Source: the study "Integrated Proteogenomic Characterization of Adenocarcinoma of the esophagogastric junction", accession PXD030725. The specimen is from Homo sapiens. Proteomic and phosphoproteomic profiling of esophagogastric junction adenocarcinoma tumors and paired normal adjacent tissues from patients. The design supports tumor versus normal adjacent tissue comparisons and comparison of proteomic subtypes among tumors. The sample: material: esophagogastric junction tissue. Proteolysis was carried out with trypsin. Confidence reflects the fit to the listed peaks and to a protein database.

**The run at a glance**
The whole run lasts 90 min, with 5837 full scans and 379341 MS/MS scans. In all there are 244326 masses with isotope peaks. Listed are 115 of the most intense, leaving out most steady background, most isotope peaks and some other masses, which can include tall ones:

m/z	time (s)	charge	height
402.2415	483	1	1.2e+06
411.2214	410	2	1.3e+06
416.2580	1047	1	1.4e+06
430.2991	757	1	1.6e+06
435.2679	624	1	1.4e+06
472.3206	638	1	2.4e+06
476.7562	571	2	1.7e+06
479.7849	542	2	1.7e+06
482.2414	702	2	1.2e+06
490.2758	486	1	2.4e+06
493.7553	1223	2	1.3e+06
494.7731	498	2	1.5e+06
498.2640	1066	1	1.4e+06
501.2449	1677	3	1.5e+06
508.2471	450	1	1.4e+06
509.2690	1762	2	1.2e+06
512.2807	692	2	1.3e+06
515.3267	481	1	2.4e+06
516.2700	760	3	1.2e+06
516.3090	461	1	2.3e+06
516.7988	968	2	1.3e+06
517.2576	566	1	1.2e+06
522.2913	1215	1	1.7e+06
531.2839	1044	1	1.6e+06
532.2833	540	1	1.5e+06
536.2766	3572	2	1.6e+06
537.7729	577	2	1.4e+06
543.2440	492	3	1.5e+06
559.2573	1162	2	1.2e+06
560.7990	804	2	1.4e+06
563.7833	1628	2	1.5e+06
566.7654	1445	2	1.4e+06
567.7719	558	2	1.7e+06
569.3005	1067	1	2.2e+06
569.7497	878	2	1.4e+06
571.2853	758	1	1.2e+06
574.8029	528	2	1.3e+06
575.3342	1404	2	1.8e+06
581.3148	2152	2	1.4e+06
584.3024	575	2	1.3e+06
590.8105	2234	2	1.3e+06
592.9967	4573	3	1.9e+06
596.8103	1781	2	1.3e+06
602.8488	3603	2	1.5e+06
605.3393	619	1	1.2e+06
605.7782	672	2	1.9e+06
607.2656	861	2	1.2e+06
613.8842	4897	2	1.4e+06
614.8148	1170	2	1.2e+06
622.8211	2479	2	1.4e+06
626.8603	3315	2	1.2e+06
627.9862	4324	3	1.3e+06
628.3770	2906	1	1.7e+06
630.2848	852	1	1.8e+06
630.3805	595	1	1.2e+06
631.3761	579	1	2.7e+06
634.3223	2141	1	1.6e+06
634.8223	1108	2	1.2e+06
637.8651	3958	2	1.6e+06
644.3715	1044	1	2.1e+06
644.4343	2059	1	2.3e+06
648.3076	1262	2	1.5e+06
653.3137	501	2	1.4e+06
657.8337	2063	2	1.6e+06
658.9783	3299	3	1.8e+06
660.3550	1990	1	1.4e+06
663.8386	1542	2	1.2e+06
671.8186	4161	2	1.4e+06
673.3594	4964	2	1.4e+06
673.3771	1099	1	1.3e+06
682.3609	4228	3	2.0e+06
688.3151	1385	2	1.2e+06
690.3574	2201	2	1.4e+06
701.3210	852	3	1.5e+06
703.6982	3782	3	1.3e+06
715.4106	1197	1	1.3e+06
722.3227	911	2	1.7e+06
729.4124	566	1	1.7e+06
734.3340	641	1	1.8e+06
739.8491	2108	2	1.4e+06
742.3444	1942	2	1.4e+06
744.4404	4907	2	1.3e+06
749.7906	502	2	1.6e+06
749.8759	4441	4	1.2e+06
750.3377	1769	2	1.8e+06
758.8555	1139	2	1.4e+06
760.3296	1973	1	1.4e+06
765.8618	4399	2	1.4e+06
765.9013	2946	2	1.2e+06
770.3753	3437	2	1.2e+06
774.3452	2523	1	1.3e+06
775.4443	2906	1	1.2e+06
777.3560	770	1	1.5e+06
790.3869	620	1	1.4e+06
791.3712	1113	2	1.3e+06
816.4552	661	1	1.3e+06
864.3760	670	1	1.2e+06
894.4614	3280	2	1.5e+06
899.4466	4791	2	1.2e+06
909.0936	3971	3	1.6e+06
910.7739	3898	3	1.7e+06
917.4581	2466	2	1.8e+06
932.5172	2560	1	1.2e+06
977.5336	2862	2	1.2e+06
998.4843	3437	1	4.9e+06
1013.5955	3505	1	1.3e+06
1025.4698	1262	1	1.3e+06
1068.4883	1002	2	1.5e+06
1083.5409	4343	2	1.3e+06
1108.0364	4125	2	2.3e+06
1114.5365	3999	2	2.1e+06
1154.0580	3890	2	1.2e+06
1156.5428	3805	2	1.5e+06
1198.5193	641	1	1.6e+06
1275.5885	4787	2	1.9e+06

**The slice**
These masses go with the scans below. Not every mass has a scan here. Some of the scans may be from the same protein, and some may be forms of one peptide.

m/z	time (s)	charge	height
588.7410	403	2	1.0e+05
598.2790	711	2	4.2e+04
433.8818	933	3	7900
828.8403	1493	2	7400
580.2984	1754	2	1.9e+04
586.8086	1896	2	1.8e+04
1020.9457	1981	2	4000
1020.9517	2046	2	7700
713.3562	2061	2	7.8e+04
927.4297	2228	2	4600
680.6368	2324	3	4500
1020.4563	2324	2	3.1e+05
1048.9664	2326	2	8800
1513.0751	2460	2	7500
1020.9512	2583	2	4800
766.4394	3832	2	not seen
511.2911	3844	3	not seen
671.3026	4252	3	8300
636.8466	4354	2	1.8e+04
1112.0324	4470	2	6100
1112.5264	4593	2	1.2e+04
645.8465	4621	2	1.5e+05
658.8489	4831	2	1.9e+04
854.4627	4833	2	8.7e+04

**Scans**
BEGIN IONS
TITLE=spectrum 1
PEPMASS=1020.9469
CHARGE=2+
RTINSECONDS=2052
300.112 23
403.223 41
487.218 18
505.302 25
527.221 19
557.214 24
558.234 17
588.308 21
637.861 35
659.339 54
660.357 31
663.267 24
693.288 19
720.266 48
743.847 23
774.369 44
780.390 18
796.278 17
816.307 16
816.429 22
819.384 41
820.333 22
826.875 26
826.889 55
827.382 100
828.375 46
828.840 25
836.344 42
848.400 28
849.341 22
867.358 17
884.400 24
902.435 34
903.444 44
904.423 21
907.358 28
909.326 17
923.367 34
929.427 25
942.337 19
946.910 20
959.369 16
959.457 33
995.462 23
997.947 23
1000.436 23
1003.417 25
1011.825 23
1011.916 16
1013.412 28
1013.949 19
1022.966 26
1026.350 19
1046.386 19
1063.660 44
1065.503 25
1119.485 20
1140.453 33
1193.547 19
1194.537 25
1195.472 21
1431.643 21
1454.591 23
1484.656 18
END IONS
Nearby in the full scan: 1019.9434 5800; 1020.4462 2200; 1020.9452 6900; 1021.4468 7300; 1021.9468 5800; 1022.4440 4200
Peak assignments: 403.223 -> y3, 588.308 -> y5, 659.339 -> y6, 774.369 -> y7, 902.435 -> y8, 1065.503 -> y9, 1193.547 -> y10, 1484.656 -> y12, 826.889 -> y14^2, 884.400 -> y15^2, 557.214 -> b6, 720.266 -> b7, 959.369 -> b9-NH3
Possible identities:
  GESDPAYQQYQDAANN[+0.9840]LR 0.50
  GESDPAYQQYQDAAN[+0.9840]NLR 0.45

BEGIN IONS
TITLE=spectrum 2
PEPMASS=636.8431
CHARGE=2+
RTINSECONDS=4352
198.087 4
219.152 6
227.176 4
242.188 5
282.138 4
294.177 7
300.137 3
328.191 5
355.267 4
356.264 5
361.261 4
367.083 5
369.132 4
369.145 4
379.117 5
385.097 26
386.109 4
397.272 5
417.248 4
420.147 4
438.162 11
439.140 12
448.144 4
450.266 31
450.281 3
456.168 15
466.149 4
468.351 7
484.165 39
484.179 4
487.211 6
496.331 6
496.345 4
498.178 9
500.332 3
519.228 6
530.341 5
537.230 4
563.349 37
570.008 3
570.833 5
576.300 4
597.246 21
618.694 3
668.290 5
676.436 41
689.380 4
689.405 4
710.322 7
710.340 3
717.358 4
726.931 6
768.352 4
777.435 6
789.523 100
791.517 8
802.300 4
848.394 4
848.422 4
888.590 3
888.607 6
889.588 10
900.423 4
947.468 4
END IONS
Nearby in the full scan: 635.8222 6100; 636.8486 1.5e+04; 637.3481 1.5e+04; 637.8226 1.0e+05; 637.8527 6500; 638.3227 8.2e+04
Peak assignments: 294.177 -> y2, 450.266 -> y4, 563.349 -> y5, 676.436 -> y6, 789.523 -> y7, 888.590 -> y8, 385.097 -> b4, 484.165 -> b5, 597.246 -> b6, 710.340 -> b7, 367.083 -> b4-H2O, 466.149 -> b5-H2O, 456.168 -> a5, 227.176 -> internal II, 417.248 -> internal IGVF
Possible identities:
  D[-18.0106]GDDVIIIGVFK 0.30
  DGD[-18.0106]DVIIIGVFK 0.30
  DGDD[-18.0106]VIIIGVFK 0.30

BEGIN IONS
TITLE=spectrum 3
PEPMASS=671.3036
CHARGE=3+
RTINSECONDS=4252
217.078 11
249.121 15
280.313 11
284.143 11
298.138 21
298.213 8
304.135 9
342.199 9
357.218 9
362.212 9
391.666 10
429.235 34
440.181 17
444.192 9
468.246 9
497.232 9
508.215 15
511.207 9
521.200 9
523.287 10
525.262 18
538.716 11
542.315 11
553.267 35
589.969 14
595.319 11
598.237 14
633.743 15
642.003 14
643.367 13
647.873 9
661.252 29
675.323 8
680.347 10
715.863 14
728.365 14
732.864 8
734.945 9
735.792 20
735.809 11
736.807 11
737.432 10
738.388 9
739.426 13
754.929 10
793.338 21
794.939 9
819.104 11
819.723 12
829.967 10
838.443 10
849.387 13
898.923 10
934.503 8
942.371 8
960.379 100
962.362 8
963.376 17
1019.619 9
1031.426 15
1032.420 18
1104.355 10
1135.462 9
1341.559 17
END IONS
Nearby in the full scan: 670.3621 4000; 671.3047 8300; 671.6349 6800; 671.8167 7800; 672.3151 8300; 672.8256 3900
Peak assignments: 661.252 -> y5, 960.379 -> y7, 1031.426 -> y8, 1341.559 -> y10, 735.792 -> y11^2, 217.078 -> b2, 429.235 -> b4, 542.315 -> b5, 298.138 -> b3-H2O, 440.181 -> internal EFY, 553.267 -> internal LEFY
Possible identities:
  DTVLLEFYAPW[+15.9949]C[+57.0215]GHC[+57.0215]K 0.30
  DTVLLEFYAP[+15.9949]WC[+57.0215]GHC[+57.0215]K 0.10
  anything else 0.60

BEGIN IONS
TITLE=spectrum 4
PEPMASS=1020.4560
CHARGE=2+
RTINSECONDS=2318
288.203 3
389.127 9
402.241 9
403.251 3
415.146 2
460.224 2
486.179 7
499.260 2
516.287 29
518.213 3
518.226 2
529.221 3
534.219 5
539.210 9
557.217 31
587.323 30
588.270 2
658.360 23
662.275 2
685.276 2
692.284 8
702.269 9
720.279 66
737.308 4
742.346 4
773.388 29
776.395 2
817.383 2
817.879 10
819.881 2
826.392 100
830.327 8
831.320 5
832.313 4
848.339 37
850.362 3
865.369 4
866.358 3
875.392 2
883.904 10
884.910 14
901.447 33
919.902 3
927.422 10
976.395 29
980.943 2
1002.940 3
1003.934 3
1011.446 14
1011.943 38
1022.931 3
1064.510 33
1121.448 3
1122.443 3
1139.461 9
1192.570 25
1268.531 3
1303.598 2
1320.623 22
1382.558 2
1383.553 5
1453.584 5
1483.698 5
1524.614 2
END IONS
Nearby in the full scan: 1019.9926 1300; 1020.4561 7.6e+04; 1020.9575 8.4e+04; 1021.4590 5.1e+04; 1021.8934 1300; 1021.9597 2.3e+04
Peak assignments: 288.203 -> y2, 402.241 -> y3, 516.287 -> y4, 587.323 -> y5, 658.360 -> y6, 773.388 -> y7, 901.447 -> y8, 1064.510 -> y9, 1192.570 -> y10, 1320.623 -> y11, 1483.698 -> y12, 742.346 -> y12^2, 826.392 -> y14^2, 883.904 -> y15^2, 927.422 -> y16^2, 389.127 -> b4, 486.179 -> b5, 557.217 -> b6, 720.279 -> b7, 848.339 -> b8, 976.395 -> b9, 1139.461 -> b10, 1382.558 -> b12, 1453.584 -> b13, 1524.614 -> b14, 499.260 -> y4-NH3, 588.270 -> y10-NH3^2, 1303.598 -> y11-NH3, 817.383 -> y14-H2O^2, 817.879 -> y14-NH3^2, 875.392 -> y15-NH3^2, 539.210 -> b6-H2O, 702.269 -> b7-H2O, 830.327 -> b8-H2O, 831.320 -> b8-NH3, 1121.448 -> b10-H2O, 1122.443 -> b10-NH3, 529.221 -> a6, 692.284 -> a7, 1011.446 -> precursor-H2O^2, 1011.943 -> precursor-NH3^2
Possible identities:
  GESDPAYQQYQDAANNLR 0.99

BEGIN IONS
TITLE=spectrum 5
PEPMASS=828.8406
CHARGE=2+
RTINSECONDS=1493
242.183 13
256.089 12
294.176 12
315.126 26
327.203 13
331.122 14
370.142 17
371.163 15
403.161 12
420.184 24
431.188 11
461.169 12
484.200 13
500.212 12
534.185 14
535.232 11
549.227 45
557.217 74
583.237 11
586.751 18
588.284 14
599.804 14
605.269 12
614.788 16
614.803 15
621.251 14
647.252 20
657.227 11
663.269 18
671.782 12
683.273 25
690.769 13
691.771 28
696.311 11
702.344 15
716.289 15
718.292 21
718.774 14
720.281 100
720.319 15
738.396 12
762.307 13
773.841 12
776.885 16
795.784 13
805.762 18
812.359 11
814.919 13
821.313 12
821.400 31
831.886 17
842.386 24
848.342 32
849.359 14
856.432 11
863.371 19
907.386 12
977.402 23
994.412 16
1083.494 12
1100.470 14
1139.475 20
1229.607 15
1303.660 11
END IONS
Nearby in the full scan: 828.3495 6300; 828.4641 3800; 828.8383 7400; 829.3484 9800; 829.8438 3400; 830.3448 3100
Compared with scan 4, the neutral mass is about 383.23 Da lighter. Recurring here: scan 4's b6, b7, b8 and b10. Shifted by that mass: scan 4's y12 to 1100.470 (y9 here).
Peak assignments: 1100.470 -> y9, 557.217 -> b6, 720.281 -> b7, 848.342 -> b8, 1139.475 -> b10, 500.212 -> y5-H2O, 663.269 -> y6-H2O, 256.089 -> b3-H2O
Possible identities:
  GESDPAYQQYQDAAN 0.50
  anything else 0.50

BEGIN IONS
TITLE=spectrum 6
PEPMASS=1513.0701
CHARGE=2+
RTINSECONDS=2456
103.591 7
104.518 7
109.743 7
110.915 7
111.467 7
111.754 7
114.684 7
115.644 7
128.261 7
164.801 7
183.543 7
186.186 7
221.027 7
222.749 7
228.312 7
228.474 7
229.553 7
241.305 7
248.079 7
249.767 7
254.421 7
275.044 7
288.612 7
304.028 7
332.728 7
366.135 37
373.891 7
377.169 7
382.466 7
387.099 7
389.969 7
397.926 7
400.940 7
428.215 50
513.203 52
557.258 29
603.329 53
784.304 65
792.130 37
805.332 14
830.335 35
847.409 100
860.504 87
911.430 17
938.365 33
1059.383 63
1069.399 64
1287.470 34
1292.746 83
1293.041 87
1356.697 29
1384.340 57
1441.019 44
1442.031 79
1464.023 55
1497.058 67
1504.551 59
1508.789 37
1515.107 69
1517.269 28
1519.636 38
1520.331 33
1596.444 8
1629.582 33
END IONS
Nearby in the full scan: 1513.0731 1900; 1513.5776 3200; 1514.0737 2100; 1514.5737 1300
Peak assignments: 603.329 -> y5, 847.409 -> y7, 428.215 -> b4, 557.258 -> b5, 784.304 -> b7-NH3, 1504.551 -> precursor-NH3^2
Possible identities:
  ENAIEDEEEEEEEDDDEEEDDLEVK 0.60
  anything else 0.40

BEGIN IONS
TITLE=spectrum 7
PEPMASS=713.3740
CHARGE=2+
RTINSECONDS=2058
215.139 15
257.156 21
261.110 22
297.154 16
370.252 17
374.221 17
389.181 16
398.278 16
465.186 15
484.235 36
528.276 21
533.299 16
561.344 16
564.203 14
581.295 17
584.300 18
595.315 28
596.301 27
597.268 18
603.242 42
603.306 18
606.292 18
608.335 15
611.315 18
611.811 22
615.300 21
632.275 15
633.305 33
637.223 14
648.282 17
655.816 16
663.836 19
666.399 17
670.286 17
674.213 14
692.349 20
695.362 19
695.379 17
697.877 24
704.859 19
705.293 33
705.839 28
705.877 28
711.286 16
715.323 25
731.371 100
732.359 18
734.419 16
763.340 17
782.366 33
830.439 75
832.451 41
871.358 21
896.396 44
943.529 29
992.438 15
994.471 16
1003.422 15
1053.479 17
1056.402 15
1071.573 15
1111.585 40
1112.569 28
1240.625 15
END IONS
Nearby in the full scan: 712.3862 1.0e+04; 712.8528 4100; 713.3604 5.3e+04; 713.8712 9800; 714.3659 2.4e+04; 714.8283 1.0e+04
Peak assignments: 731.371 -> y6, 830.439 -> y7, 943.529 -> y8, 1111.585 -> y10, 663.836 -> y12^2, 596.301 -> b6, 484.235 -> y4-NH3, 611.315 -> y11-H2O^2, 611.811 -> y11-NH3^2, 297.154 -> b3-H2O, 704.859 -> precursor-NH3^2
Possible identities:
  VSQGQ[-17.0265]LVVMQPEK 0.35
  anything else 0.65

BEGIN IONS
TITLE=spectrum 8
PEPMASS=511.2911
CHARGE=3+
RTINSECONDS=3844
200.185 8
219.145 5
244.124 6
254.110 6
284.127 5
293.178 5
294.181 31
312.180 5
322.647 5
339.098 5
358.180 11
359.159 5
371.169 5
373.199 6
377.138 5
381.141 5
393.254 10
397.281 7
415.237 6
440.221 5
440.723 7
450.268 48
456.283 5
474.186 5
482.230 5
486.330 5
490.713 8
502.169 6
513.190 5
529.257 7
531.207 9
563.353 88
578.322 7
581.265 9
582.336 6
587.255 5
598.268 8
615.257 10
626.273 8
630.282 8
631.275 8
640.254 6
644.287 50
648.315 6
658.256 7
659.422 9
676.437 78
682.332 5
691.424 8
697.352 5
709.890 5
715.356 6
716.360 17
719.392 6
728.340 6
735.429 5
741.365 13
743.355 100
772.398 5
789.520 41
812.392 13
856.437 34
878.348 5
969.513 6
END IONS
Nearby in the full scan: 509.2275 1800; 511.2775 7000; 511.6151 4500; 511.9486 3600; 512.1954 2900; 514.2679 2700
Peak assignments: 294.181 -> y2, 393.254 -> y3, 450.268 -> y4, 563.353 -> y5, 676.437 -> y6, 789.520 -> y7, 709.890 -> y13^2, 529.257 -> b5, 644.287 -> b6, 322.647 -> b6^2, 743.355 -> b7, 856.437 -> b8, 969.513 -> b9, 626.273 -> b6-H2O, 715.356 -> a7, 397.281 -> internal IIIG
Possible identities:
  LKDGDDVIIIGVFK 0.99

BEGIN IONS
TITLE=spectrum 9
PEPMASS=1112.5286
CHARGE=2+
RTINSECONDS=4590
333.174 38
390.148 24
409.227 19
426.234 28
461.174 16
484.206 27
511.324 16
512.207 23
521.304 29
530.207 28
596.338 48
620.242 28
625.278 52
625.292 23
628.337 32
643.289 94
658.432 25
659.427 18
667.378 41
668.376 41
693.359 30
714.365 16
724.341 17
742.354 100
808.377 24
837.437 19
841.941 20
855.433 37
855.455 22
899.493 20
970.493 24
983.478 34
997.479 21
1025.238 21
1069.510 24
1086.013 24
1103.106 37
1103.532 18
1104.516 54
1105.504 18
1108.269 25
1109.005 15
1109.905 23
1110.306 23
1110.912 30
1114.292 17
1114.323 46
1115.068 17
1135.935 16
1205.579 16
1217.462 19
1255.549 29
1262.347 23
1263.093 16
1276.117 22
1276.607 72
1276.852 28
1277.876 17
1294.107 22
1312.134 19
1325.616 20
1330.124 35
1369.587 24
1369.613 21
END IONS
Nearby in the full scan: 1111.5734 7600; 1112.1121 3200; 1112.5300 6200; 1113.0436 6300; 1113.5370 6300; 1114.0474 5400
Peak assignments: 333.174 -> y3, 693.359 -> y6, 808.377 -> y7, 1069.510 -> y9, 1255.549 -> y11, 1369.613 -> y12, 983.478 -> y18^2, 530.207 -> b5, 643.289 -> b6, 742.354 -> b7, 855.455 -> b8, 512.207 -> b5-H2O, 625.278 -> b6-H2O, 724.341 -> b7-H2O, 837.437 -> b8-H2O, 714.365 -> a7, 1103.532 -> precursor-H2O^2
Possible identities:
  EEN[+0.9840]GVLVLNDANFDNFVADK 0.95

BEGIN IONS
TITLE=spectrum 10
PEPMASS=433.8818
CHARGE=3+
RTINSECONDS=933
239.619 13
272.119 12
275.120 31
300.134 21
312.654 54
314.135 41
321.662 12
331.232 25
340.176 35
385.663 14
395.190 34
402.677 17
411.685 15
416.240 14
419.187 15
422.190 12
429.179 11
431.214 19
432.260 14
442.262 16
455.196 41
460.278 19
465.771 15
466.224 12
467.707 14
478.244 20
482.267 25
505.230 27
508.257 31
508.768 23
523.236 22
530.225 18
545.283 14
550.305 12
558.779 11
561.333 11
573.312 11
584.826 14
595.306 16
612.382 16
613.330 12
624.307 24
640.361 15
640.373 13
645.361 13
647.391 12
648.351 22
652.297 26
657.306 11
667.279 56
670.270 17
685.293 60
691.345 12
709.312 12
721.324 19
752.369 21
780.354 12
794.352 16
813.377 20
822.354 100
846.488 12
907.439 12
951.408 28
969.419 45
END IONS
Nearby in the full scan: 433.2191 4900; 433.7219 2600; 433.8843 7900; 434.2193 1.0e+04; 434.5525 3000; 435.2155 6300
Peak assignments: 331.232 -> y3, 460.278 -> y4, 561.333 -> y5, 648.351 -> y6, 508.257 -> y9^2, 422.190 -> b3, 505.230 -> b4, 652.297 -> b5, 969.419 -> b8, 442.262 -> y4-H2O, 431.214 -> y8-NH3^2, 721.324 -> b6-H2O, 822.354 -> b7-H2O, 411.685 -> b7-H2O^2, 951.408 -> b8-H2O, 624.307 -> a5
Possible identities:
  FHHT[-18.0106]FSTEIAK 0.80
  FHHTFS[-18.0106]TEIAK 0.05
  anything else 0.15

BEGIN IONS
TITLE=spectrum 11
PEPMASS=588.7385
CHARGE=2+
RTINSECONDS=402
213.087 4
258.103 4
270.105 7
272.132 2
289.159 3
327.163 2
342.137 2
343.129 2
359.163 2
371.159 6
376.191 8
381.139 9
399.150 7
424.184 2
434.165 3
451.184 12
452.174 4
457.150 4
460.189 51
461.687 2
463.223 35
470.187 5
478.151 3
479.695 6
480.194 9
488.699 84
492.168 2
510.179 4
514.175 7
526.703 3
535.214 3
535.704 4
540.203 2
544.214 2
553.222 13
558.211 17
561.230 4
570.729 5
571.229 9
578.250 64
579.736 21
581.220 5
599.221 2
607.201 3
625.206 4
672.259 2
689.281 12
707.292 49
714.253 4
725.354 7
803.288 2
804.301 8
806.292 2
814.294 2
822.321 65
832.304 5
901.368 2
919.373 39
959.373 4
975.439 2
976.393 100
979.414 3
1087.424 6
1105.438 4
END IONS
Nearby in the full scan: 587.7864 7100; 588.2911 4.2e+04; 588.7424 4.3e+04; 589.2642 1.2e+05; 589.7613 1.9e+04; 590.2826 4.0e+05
Peak assignments: 289.159 -> y2, 376.191 -> y3, 463.223 -> y4, 578.250 -> y5, 707.292 -> y6, 822.321 -> y7, 919.373 -> y8, 460.189 -> y8^2, 976.393 -> y9, 488.699 -> y9^2, 1105.438 -> y10, 553.222 -> y10^2, 258.103 -> b3, 470.187 -> b5, 599.221 -> b6, 714.253 -> b7, 272.132 -> y2-NH3, 359.163 -> y3-NH3, 561.230 -> y5-NH3, 689.281 -> y6-H2O, 804.301 -> y7-H2O, 901.368 -> y8-H2O, 451.184 -> y8-H2O^2, 959.373 -> y9-NH3, 479.695 -> y9-H2O^2, 1087.424 -> y10-H2O, 544.214 -> y10-H2O^2, 452.174 -> b5-H2O, 581.220 -> b6-H2O, 571.229 -> a6, 579.736 -> precursor-H2O^2, 213.087 -> internal PD, 270.105 -> internal GPD, 399.150 -> internal EGPD
Possible identities:
  AEGPDEDSSNR 0.99

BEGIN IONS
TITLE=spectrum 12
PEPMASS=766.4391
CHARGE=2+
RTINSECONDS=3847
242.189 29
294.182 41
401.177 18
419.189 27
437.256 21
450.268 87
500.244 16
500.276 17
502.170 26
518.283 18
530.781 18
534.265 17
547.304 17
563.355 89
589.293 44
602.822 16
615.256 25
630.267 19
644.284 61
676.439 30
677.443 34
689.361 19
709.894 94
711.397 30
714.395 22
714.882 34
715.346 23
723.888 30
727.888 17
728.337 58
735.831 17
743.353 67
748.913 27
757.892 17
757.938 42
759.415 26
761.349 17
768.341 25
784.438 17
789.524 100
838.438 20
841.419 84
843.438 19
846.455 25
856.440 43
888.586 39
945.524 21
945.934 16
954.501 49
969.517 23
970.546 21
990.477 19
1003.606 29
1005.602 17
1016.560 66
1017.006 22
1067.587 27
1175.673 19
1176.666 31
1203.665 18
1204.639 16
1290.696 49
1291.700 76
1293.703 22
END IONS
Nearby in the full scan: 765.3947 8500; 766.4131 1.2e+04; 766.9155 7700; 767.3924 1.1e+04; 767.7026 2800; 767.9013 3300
The same neutral mass as scan 8, at another charge and at about the same time. The peaks in common include that scan's b8, b9, y2, y4, y5, y6, y7 and y13^2.
Peak assignments: 294.182 -> y2, 450.268 -> y4, 563.355 -> y5, 676.439 -> y6, 789.524 -> y7, 888.586 -> y8, 1003.606 -> y9, 1175.673 -> y11, 1290.696 -> y12, 709.894 -> y13^2, 242.189 -> b2, 644.284 -> b6, 743.353 -> b7, 856.440 -> b8, 969.517 -> b9, 838.438 -> b8-H2O, 757.938 -> precursor-NH3^2, 1291.700 -> y12 13C
Possible identities:
  LKDGDDVIIIGVFK 0.99

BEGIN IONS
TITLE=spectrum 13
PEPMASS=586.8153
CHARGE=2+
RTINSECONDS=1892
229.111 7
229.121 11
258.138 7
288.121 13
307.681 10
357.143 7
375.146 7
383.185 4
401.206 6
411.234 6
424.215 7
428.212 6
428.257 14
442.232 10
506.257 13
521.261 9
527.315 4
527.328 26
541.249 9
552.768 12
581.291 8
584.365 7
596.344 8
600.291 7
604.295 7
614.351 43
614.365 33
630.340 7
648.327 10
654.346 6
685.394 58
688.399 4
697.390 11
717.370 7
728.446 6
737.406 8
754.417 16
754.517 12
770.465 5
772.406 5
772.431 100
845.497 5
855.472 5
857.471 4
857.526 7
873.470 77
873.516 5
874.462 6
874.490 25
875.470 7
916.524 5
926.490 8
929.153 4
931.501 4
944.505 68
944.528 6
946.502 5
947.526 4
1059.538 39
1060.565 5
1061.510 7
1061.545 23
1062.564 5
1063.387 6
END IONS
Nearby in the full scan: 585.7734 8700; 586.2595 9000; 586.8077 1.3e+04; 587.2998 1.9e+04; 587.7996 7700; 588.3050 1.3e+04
Peak assignments: 428.257 -> y4, 527.328 -> y5, 614.365 -> y6, 307.681 -> y6^2, 685.394 -> y7, 772.431 -> y8, 873.470 -> y9, 944.505 -> y10, 1059.538 -> y11, 229.121 -> b2, 401.206 -> b4, 411.234 -> y4-NH3, 596.344 -> y6-H2O, 754.417 -> y8-H2O, 855.472 -> y9-H2O, 926.490 -> y10-H2O, 521.261 -> y11-H2O^2, 383.185 -> b4-H2O, 375.146 -> internal DATS
Possible identities:
  IDATSASVLAS[-18.0106]R 0.85
  anything else 0.15

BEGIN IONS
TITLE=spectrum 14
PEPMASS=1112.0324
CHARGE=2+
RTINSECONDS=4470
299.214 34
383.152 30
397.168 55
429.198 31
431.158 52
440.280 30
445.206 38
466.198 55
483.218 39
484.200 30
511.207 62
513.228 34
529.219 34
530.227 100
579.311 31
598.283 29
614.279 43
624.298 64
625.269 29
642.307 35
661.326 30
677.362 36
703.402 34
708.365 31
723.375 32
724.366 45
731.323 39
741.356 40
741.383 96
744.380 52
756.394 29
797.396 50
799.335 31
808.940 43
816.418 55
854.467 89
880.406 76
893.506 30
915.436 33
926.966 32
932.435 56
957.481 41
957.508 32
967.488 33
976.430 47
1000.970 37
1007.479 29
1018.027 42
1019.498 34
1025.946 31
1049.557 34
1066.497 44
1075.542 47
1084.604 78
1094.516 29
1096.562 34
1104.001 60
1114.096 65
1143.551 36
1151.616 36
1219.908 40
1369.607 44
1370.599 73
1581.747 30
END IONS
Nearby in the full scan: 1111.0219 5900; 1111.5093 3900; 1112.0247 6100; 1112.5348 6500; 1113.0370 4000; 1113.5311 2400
Relative to scan 9, this peptide measures about 0.99 Da lighter. The peaks in common include that scan's y12. Shifted by that mass: scan 9's b5 to 529.219, b6 to 642.307, b8 to 854.467.
Peak assignments: 579.311 -> y5, 1369.607 -> y12, 1581.747 -> y14, 529.219 -> b5, 642.307 -> b6, 741.383 -> b7, 854.467 -> b8, 511.207 -> b5-H2O, 624.298 -> b6-H2O, 723.375 -> b7-H2O, 1066.497 -> b10-NH3, 1370.599 -> y12 13C
Possible identities:
  EENGVLVLNDANFDNFVADK 0.90

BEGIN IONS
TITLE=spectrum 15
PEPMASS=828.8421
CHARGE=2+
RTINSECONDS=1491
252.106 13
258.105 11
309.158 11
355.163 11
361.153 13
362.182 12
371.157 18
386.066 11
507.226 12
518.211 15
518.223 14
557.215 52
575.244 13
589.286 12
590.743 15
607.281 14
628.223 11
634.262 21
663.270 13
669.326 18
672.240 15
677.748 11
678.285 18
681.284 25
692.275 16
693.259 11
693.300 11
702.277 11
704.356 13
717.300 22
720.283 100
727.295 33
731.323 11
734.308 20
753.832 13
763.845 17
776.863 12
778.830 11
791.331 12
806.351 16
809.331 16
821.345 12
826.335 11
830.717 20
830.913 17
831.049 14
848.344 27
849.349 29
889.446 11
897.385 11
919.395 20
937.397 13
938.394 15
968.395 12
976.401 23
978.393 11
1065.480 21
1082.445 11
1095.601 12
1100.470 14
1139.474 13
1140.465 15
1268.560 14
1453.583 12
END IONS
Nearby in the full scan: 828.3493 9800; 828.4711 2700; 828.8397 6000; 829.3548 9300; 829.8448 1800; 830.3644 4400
Compared with scan 4, the neutral mass is about 383.23 Da lighter. Shared peaks include that scan's b6, b7, b8, b9, b10 and b13. Shifted by that mass: that scan's y8 to 518.223 (y5 here), y9 to 681.284 (y6 here), y10 to 809.331 (y7 here), y11 to 937.397 (y8 here), y12 to 1100.470 (y9 here).
Peak assignments: 518.223 -> y5, 681.284 -> y6, 809.331 -> y7, 937.397 -> y8, 1100.470 -> y9, 1268.560 -> y11, 557.215 -> b6, 720.283 -> b7, 848.344 -> b8, 976.401 -> b9, 1139.474 -> b10, 1453.583 -> b13, 258.105 -> y3-NH3, 663.270 -> y6-H2O, 791.331 -> y7-H2O, 919.395 -> y8-H2O, 1082.445 -> y9-H2O, 702.277 -> b7-H2O, 371.157 -> internal SDPA, 849.349 -> b8 13C, 938.394 -> y8 13C
Possible identities:
  GESDPAYQQYQDAAN 0.99

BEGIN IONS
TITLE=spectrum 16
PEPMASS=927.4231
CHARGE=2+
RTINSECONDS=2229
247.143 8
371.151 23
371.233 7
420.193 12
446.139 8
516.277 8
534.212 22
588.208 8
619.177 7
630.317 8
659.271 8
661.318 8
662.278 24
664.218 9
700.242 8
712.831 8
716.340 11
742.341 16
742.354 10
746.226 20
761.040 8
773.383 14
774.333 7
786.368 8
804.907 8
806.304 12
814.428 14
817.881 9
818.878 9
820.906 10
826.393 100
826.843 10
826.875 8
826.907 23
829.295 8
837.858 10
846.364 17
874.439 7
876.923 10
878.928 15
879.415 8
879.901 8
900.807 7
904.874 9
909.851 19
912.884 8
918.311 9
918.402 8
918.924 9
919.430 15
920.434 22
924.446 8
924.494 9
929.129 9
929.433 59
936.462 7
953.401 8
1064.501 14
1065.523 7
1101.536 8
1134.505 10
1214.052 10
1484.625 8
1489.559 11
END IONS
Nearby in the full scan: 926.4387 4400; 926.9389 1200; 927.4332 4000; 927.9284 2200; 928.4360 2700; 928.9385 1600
Relative to scan 4, this peptide measures about 186.07 Da lighter. Shared peaks include scan 4's y4, y7, y9, y12^2 and y14^2. Shifted by that mass: that scan's b6 to 371.151 (b4 here), b7 to 534.212 (b5 here), b8 to 662.278 (b6 here), b10 to 953.401 (b8 here).
Peak assignments: 516.277 -> y4, 773.383 -> y7, 1064.501 -> y9, 742.354 -> y12^2, 826.393 -> y14^2, 371.151 -> b4, 534.212 -> b5, 662.278 -> b6, 953.401 -> b8, 817.881 -> y14-NH3^2, 918.402 -> precursor-H2O^2, 918.924 -> precursor-NH3^2, 919.430 -> precursor-NH3^2 13C
Possible identities:
  SDPAYQQYQDAANNLR 0.70
  anything else 0.30

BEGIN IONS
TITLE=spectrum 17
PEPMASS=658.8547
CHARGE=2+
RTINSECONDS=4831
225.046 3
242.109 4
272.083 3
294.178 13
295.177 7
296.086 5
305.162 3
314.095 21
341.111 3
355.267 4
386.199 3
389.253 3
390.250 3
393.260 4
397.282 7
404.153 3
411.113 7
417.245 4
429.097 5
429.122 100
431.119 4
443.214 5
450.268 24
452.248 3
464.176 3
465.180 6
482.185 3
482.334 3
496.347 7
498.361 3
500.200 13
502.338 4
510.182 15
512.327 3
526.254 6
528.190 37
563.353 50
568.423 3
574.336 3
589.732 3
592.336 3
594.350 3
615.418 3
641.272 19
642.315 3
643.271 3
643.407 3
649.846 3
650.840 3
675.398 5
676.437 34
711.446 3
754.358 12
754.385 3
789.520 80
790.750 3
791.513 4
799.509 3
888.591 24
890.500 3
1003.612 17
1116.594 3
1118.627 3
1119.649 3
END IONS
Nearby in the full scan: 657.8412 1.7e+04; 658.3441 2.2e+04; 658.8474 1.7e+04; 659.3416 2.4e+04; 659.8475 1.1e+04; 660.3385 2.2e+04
Relative to scan 8, this peptide measures about 215.16 Da lighter. The peaks in common include scan 8's y2, y4, y5, y6 and y7. Moved by the same mass: that scan's b5 to 314.095 (b3 here), b6 to 429.122 (b4 here), b7 to 528.190 (b5 here), b8 to 641.272 (b6 here), b9 to 754.358 (b7 here).
Peak assignments: 294.178 -> y2, 450.268 -> y4, 563.353 -> y5, 676.437 -> y6, 789.520 -> y7, 888.591 -> y8, 1003.612 -> y9, 1118.627 -> y10, 314.095 -> b3, 429.122 -> b4, 528.190 -> b5, 641.272 -> b6, 754.358 -> b7, 296.086 -> b3-H2O, 411.113 -> b4-H2O, 510.182 -> b5-H2O, 649.846 -> precursor-H2O^2, 417.245 -> internal IGVF, 443.214 -> internal DDVI
Possible identities:
  [+26.0157]-DGDDVIIIGVFK 0.85
  anything else 0.15

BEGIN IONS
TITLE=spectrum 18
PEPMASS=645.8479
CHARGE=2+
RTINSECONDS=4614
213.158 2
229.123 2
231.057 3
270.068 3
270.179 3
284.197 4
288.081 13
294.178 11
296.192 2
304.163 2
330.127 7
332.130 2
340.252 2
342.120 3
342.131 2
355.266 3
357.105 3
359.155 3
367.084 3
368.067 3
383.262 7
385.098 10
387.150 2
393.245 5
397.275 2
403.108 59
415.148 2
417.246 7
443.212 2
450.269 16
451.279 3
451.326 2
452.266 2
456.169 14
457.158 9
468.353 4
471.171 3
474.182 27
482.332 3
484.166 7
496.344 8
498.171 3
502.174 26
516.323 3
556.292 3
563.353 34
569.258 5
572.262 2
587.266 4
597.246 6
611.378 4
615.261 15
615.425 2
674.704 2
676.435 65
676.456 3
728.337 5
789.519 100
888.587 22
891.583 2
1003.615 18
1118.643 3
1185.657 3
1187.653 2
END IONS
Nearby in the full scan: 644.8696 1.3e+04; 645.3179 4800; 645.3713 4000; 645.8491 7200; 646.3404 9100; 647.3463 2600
Relative to scan 17, the neutral mass is about 26.01 Da lighter. The peaks in common include that scan's y2, y4, y5, y6, y7, y8, y9 and y10. Moved by the same mass: that scan's b3 to 288.081, b4 to 403.108, b5 to 502.174, b6 to 615.261, b7 to 728.337.
Peak assignments: 294.178 -> y2, 393.245 -> y3, 450.269 -> y4, 563.353 -> y5, 676.435 -> y6, 789.519 -> y7, 888.587 -> y8, 1003.615 -> y9, 1118.643 -> y10, 288.081 -> b3, 403.108 -> b4, 502.174 -> b5, 615.261 -> b6, 728.337 -> b7, 270.068 -> b3-H2O, 385.098 -> b4-H2O, 484.166 -> b5-H2O, 597.246 -> b6-H2O, 474.182 -> a5, 587.266 -> a6, 213.158 -> internal VI, 270.179 -> internal IGV, 284.197 -> internal IIG, 304.163 -> internal GVF, 330.127 -> internal DDV, 383.262 -> internal IIGV, 387.150 -> internal GDDV, 417.246 -> internal IGVF, 443.212 -> internal DDVI
Possible identities:
  DGDDVIIIGVFK 0.99

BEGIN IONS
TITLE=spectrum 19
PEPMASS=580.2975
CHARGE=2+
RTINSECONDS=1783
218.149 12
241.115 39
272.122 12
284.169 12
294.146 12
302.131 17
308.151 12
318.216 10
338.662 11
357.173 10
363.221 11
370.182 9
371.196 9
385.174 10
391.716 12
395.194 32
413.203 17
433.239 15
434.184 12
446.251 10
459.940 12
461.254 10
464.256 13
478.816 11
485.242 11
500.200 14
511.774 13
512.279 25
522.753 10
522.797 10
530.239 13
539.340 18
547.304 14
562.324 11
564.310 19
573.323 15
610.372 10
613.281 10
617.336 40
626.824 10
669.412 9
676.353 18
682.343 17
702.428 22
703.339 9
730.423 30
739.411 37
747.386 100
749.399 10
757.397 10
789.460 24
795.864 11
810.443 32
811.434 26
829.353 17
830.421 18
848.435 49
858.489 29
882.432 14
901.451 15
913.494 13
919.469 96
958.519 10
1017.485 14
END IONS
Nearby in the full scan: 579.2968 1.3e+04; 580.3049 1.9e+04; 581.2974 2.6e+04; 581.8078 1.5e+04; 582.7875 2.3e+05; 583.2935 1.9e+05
Peak assignments: 218.149 -> y2, 547.304 -> y5, 676.353 -> y6, 747.386 -> y7, 848.435 -> y8, 919.469 -> y9, 241.115 -> b2, 413.203 -> b4, 613.281 -> b6, 829.353 -> b8, 830.421 -> y8-H2O, 901.451 -> y9-H2O, 1017.485 -> y10-NH3, 294.146 -> b3-H2O, 395.194 -> b4-H2O, 302.131 -> internal TAE
Possible identities:
  [+26.0157]-VDATAETDLAK 0.85
  anything else 0.15

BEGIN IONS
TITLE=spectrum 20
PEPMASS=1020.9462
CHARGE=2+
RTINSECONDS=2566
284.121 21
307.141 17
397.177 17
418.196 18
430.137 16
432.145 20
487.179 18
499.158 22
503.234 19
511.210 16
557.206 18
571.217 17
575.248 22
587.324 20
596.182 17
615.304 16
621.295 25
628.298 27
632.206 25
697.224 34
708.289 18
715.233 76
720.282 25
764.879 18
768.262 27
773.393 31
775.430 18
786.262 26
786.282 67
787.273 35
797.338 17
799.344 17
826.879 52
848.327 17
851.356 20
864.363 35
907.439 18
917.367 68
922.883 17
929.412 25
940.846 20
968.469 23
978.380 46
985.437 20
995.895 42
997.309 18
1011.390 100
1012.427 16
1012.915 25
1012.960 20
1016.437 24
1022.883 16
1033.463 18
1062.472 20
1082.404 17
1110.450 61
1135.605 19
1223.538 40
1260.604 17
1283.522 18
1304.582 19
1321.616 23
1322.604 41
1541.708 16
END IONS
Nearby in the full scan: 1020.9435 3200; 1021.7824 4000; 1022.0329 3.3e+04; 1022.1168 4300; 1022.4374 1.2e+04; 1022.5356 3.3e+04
Peak assignments: 587.324 -> y5, 773.393 -> y7, 1321.616 -> y11, 826.879 -> y14^2, 720.282 -> b7, 848.327 -> b8, 1304.582 -> y11-NH3, 1012.427 -> precursor-NH3^2
Possible identities:
  GESDPAYQQYQ[+0.9840]DAANNLR 0.20
  GESDPAYQQ[+0.9840]YQDAANNLR 0.15
  anything else 0.65

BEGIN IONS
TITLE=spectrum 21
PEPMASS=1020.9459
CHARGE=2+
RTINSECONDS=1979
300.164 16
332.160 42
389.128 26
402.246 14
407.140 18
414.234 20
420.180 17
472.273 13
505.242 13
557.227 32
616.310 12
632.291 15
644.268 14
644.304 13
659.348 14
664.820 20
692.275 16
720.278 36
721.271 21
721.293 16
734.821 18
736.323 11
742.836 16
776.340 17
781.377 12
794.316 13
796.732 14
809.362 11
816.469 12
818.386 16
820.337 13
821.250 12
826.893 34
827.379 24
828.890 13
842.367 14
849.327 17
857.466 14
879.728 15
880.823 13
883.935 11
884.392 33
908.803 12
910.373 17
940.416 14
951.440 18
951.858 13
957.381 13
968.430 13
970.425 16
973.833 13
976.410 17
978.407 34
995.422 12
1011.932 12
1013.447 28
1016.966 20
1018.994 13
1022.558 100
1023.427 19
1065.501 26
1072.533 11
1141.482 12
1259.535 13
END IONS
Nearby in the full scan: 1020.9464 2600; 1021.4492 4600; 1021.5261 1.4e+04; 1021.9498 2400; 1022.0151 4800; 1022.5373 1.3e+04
Peak assignments: 402.246 -> y3, 659.348 -> y6, 1065.501 -> y9, 742.836 -> y12^2, 826.893 -> y14^2, 884.392 -> y15^2, 389.128 -> b4, 557.227 -> b6, 720.278 -> b7, 976.410 -> b9, 818.386 -> y14-NH3^2, 1011.932 -> precursor-H2O^2, 332.160 -> internal PAY
Possible identities:
  GESDPAYQQYQDAAN[+0.9840]NLR 0.30
  anything else 0.70

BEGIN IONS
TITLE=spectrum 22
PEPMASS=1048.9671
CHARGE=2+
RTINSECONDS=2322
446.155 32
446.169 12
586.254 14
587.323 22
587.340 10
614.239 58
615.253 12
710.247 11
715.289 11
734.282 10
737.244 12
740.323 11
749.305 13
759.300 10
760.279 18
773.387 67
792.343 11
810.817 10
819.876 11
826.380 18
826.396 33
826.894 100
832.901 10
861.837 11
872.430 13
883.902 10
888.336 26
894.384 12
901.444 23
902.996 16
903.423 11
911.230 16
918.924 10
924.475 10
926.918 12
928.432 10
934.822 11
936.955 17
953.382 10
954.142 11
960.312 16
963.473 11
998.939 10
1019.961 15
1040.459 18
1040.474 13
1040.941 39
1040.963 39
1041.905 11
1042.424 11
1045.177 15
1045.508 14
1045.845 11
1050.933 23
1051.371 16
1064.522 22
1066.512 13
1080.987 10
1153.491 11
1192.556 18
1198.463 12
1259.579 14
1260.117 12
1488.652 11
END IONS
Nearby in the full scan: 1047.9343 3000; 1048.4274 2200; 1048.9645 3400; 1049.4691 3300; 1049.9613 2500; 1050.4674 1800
Peak assignments: 587.323 -> y5, 773.387 -> y7, 901.444 -> y8, 1192.556 -> y10, 826.396 -> y14^2, 883.902 -> y15^2, 446.155 -> b4, 614.239 -> b6, 759.300 -> b7-H2O, 888.336 -> b8-NH3, 1040.459 -> precursor-NH3^2, 1040.963 -> precursor-NH3^2 13C
Possible identities:
  [+57.0215]-GESDPAYQQYQDAANNLR 0.35
  anything else 0.65

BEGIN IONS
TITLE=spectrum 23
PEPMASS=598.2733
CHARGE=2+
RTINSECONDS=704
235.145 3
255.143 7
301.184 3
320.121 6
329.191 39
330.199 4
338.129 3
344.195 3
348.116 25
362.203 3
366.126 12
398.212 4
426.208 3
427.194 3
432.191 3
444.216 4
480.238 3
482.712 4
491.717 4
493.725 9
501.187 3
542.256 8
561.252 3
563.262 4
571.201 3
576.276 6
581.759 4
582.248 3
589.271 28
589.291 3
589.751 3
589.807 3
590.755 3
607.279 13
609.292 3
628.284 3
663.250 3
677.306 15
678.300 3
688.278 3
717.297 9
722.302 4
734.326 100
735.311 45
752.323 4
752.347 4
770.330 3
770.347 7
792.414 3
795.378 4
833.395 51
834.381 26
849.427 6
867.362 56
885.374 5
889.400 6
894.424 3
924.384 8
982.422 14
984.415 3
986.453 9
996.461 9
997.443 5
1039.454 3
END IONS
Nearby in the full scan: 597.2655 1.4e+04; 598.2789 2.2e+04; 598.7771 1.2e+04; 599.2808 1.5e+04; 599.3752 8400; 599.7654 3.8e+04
Peak assignments: 329.191 -> y3, 444.216 -> y4, 607.279 -> y5, 722.302 -> y6, 885.374 -> y7, 982.422 -> y8, 491.717 -> y8^2, 589.271 -> b5, 752.347 -> b6, 867.362 -> b7, 924.384 -> b8, 255.143 -> y2-NH3, 426.208 -> y4-H2O, 427.194 -> y4-NH3, 482.712 -> y8-H2O^2, 561.252 -> y9-NH3^2, 734.326 -> b6-H2O, 735.311 -> b6-NH3
Possible identities:
  GRPYDYN[+0.9840]GPR 0.99

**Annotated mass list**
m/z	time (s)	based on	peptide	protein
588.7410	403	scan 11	AEGPDEDSSNR	PDIA4
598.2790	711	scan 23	GRPYDYN[+0.9840]GPR	PDIA4
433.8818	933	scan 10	FHHT[-18.0106]FSTEIAK (site uncertain)	PDIA4
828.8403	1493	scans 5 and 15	GESDPAYQQYQDAAN	PDIA4
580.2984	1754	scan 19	[+26.0157]-VDATAETDLAK	PDIA4
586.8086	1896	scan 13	IDATSASVLAS[-18.0106]R	PDIA4
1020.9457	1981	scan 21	GESDPAYQQYQDAAN[+0.9840]NLR (only a guess)	PDIA4, if the peptide is right
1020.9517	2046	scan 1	GESDPAYQQYQDAANN[+0.9840]LR (site uncertain)	PDIA4
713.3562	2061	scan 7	VSQGQ[-17.0265]LVVMQPEK (only a guess)	PDIA4, if the peptide is right
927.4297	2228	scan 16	SDPAYQQYQDAANNLR (uncertain)	PDIA4, if the peptide is right
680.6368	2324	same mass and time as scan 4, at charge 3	GESDPAYQQYQDAANNLR	PDIA4
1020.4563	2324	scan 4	GESDPAYQQYQDAANNLR	PDIA4
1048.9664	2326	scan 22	[+57.0215]-GESDPAYQQYQDAANNLR (only a guess)	PDIA4, if the peptide is right
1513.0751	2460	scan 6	ENAIEDEEEEEEEDDDEEEDDLEVK (uncertain)	PDIA4, if the peptide is right
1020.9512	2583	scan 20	GESDPAYQQYQ[+0.9840]DAANNLR (only a guess)	PDIA4, if the peptide is right
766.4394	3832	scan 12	LKDGDDVIIIGVFK	PDIA4
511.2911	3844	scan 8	LKDGDDVIIIGVFK	PDIA4
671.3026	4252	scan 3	DTVLLEFYAPW[+15.9949]C[+57.0215]GHC[+57.0215]K (only a guess)	PDIA4, if the peptide is right
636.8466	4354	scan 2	D[-18.0106]GDDVIIIGVFK (site uncertain)	PDIA4
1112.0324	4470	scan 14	EENGVLVLNDANFDNFVADK	PDIA4
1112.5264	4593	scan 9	EEN[+0.9840]GVLVLNDANFDNFVADK	PDIA4
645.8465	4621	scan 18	DGDDVIIIGVFK	PDIA4
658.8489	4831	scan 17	[+26.0157]-DGDDVIIIGVFK	PDIA4
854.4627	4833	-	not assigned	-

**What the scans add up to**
- Scans 1, 2, 4, 8, 9, 10, 11, 12, 13, 14, 15, 17, 18, 19 and 23: 10 peptides of Protein disulfide-isomerase A4 (PDIA4, P13667). These scans cover residues 24-34, 60-79, 120-131, 235-245, 261-270, 300-331 and 336-346 of its 645 residues. Scans 3, 5, 6, 7, 16, 20, 21 and 22 may belong here too.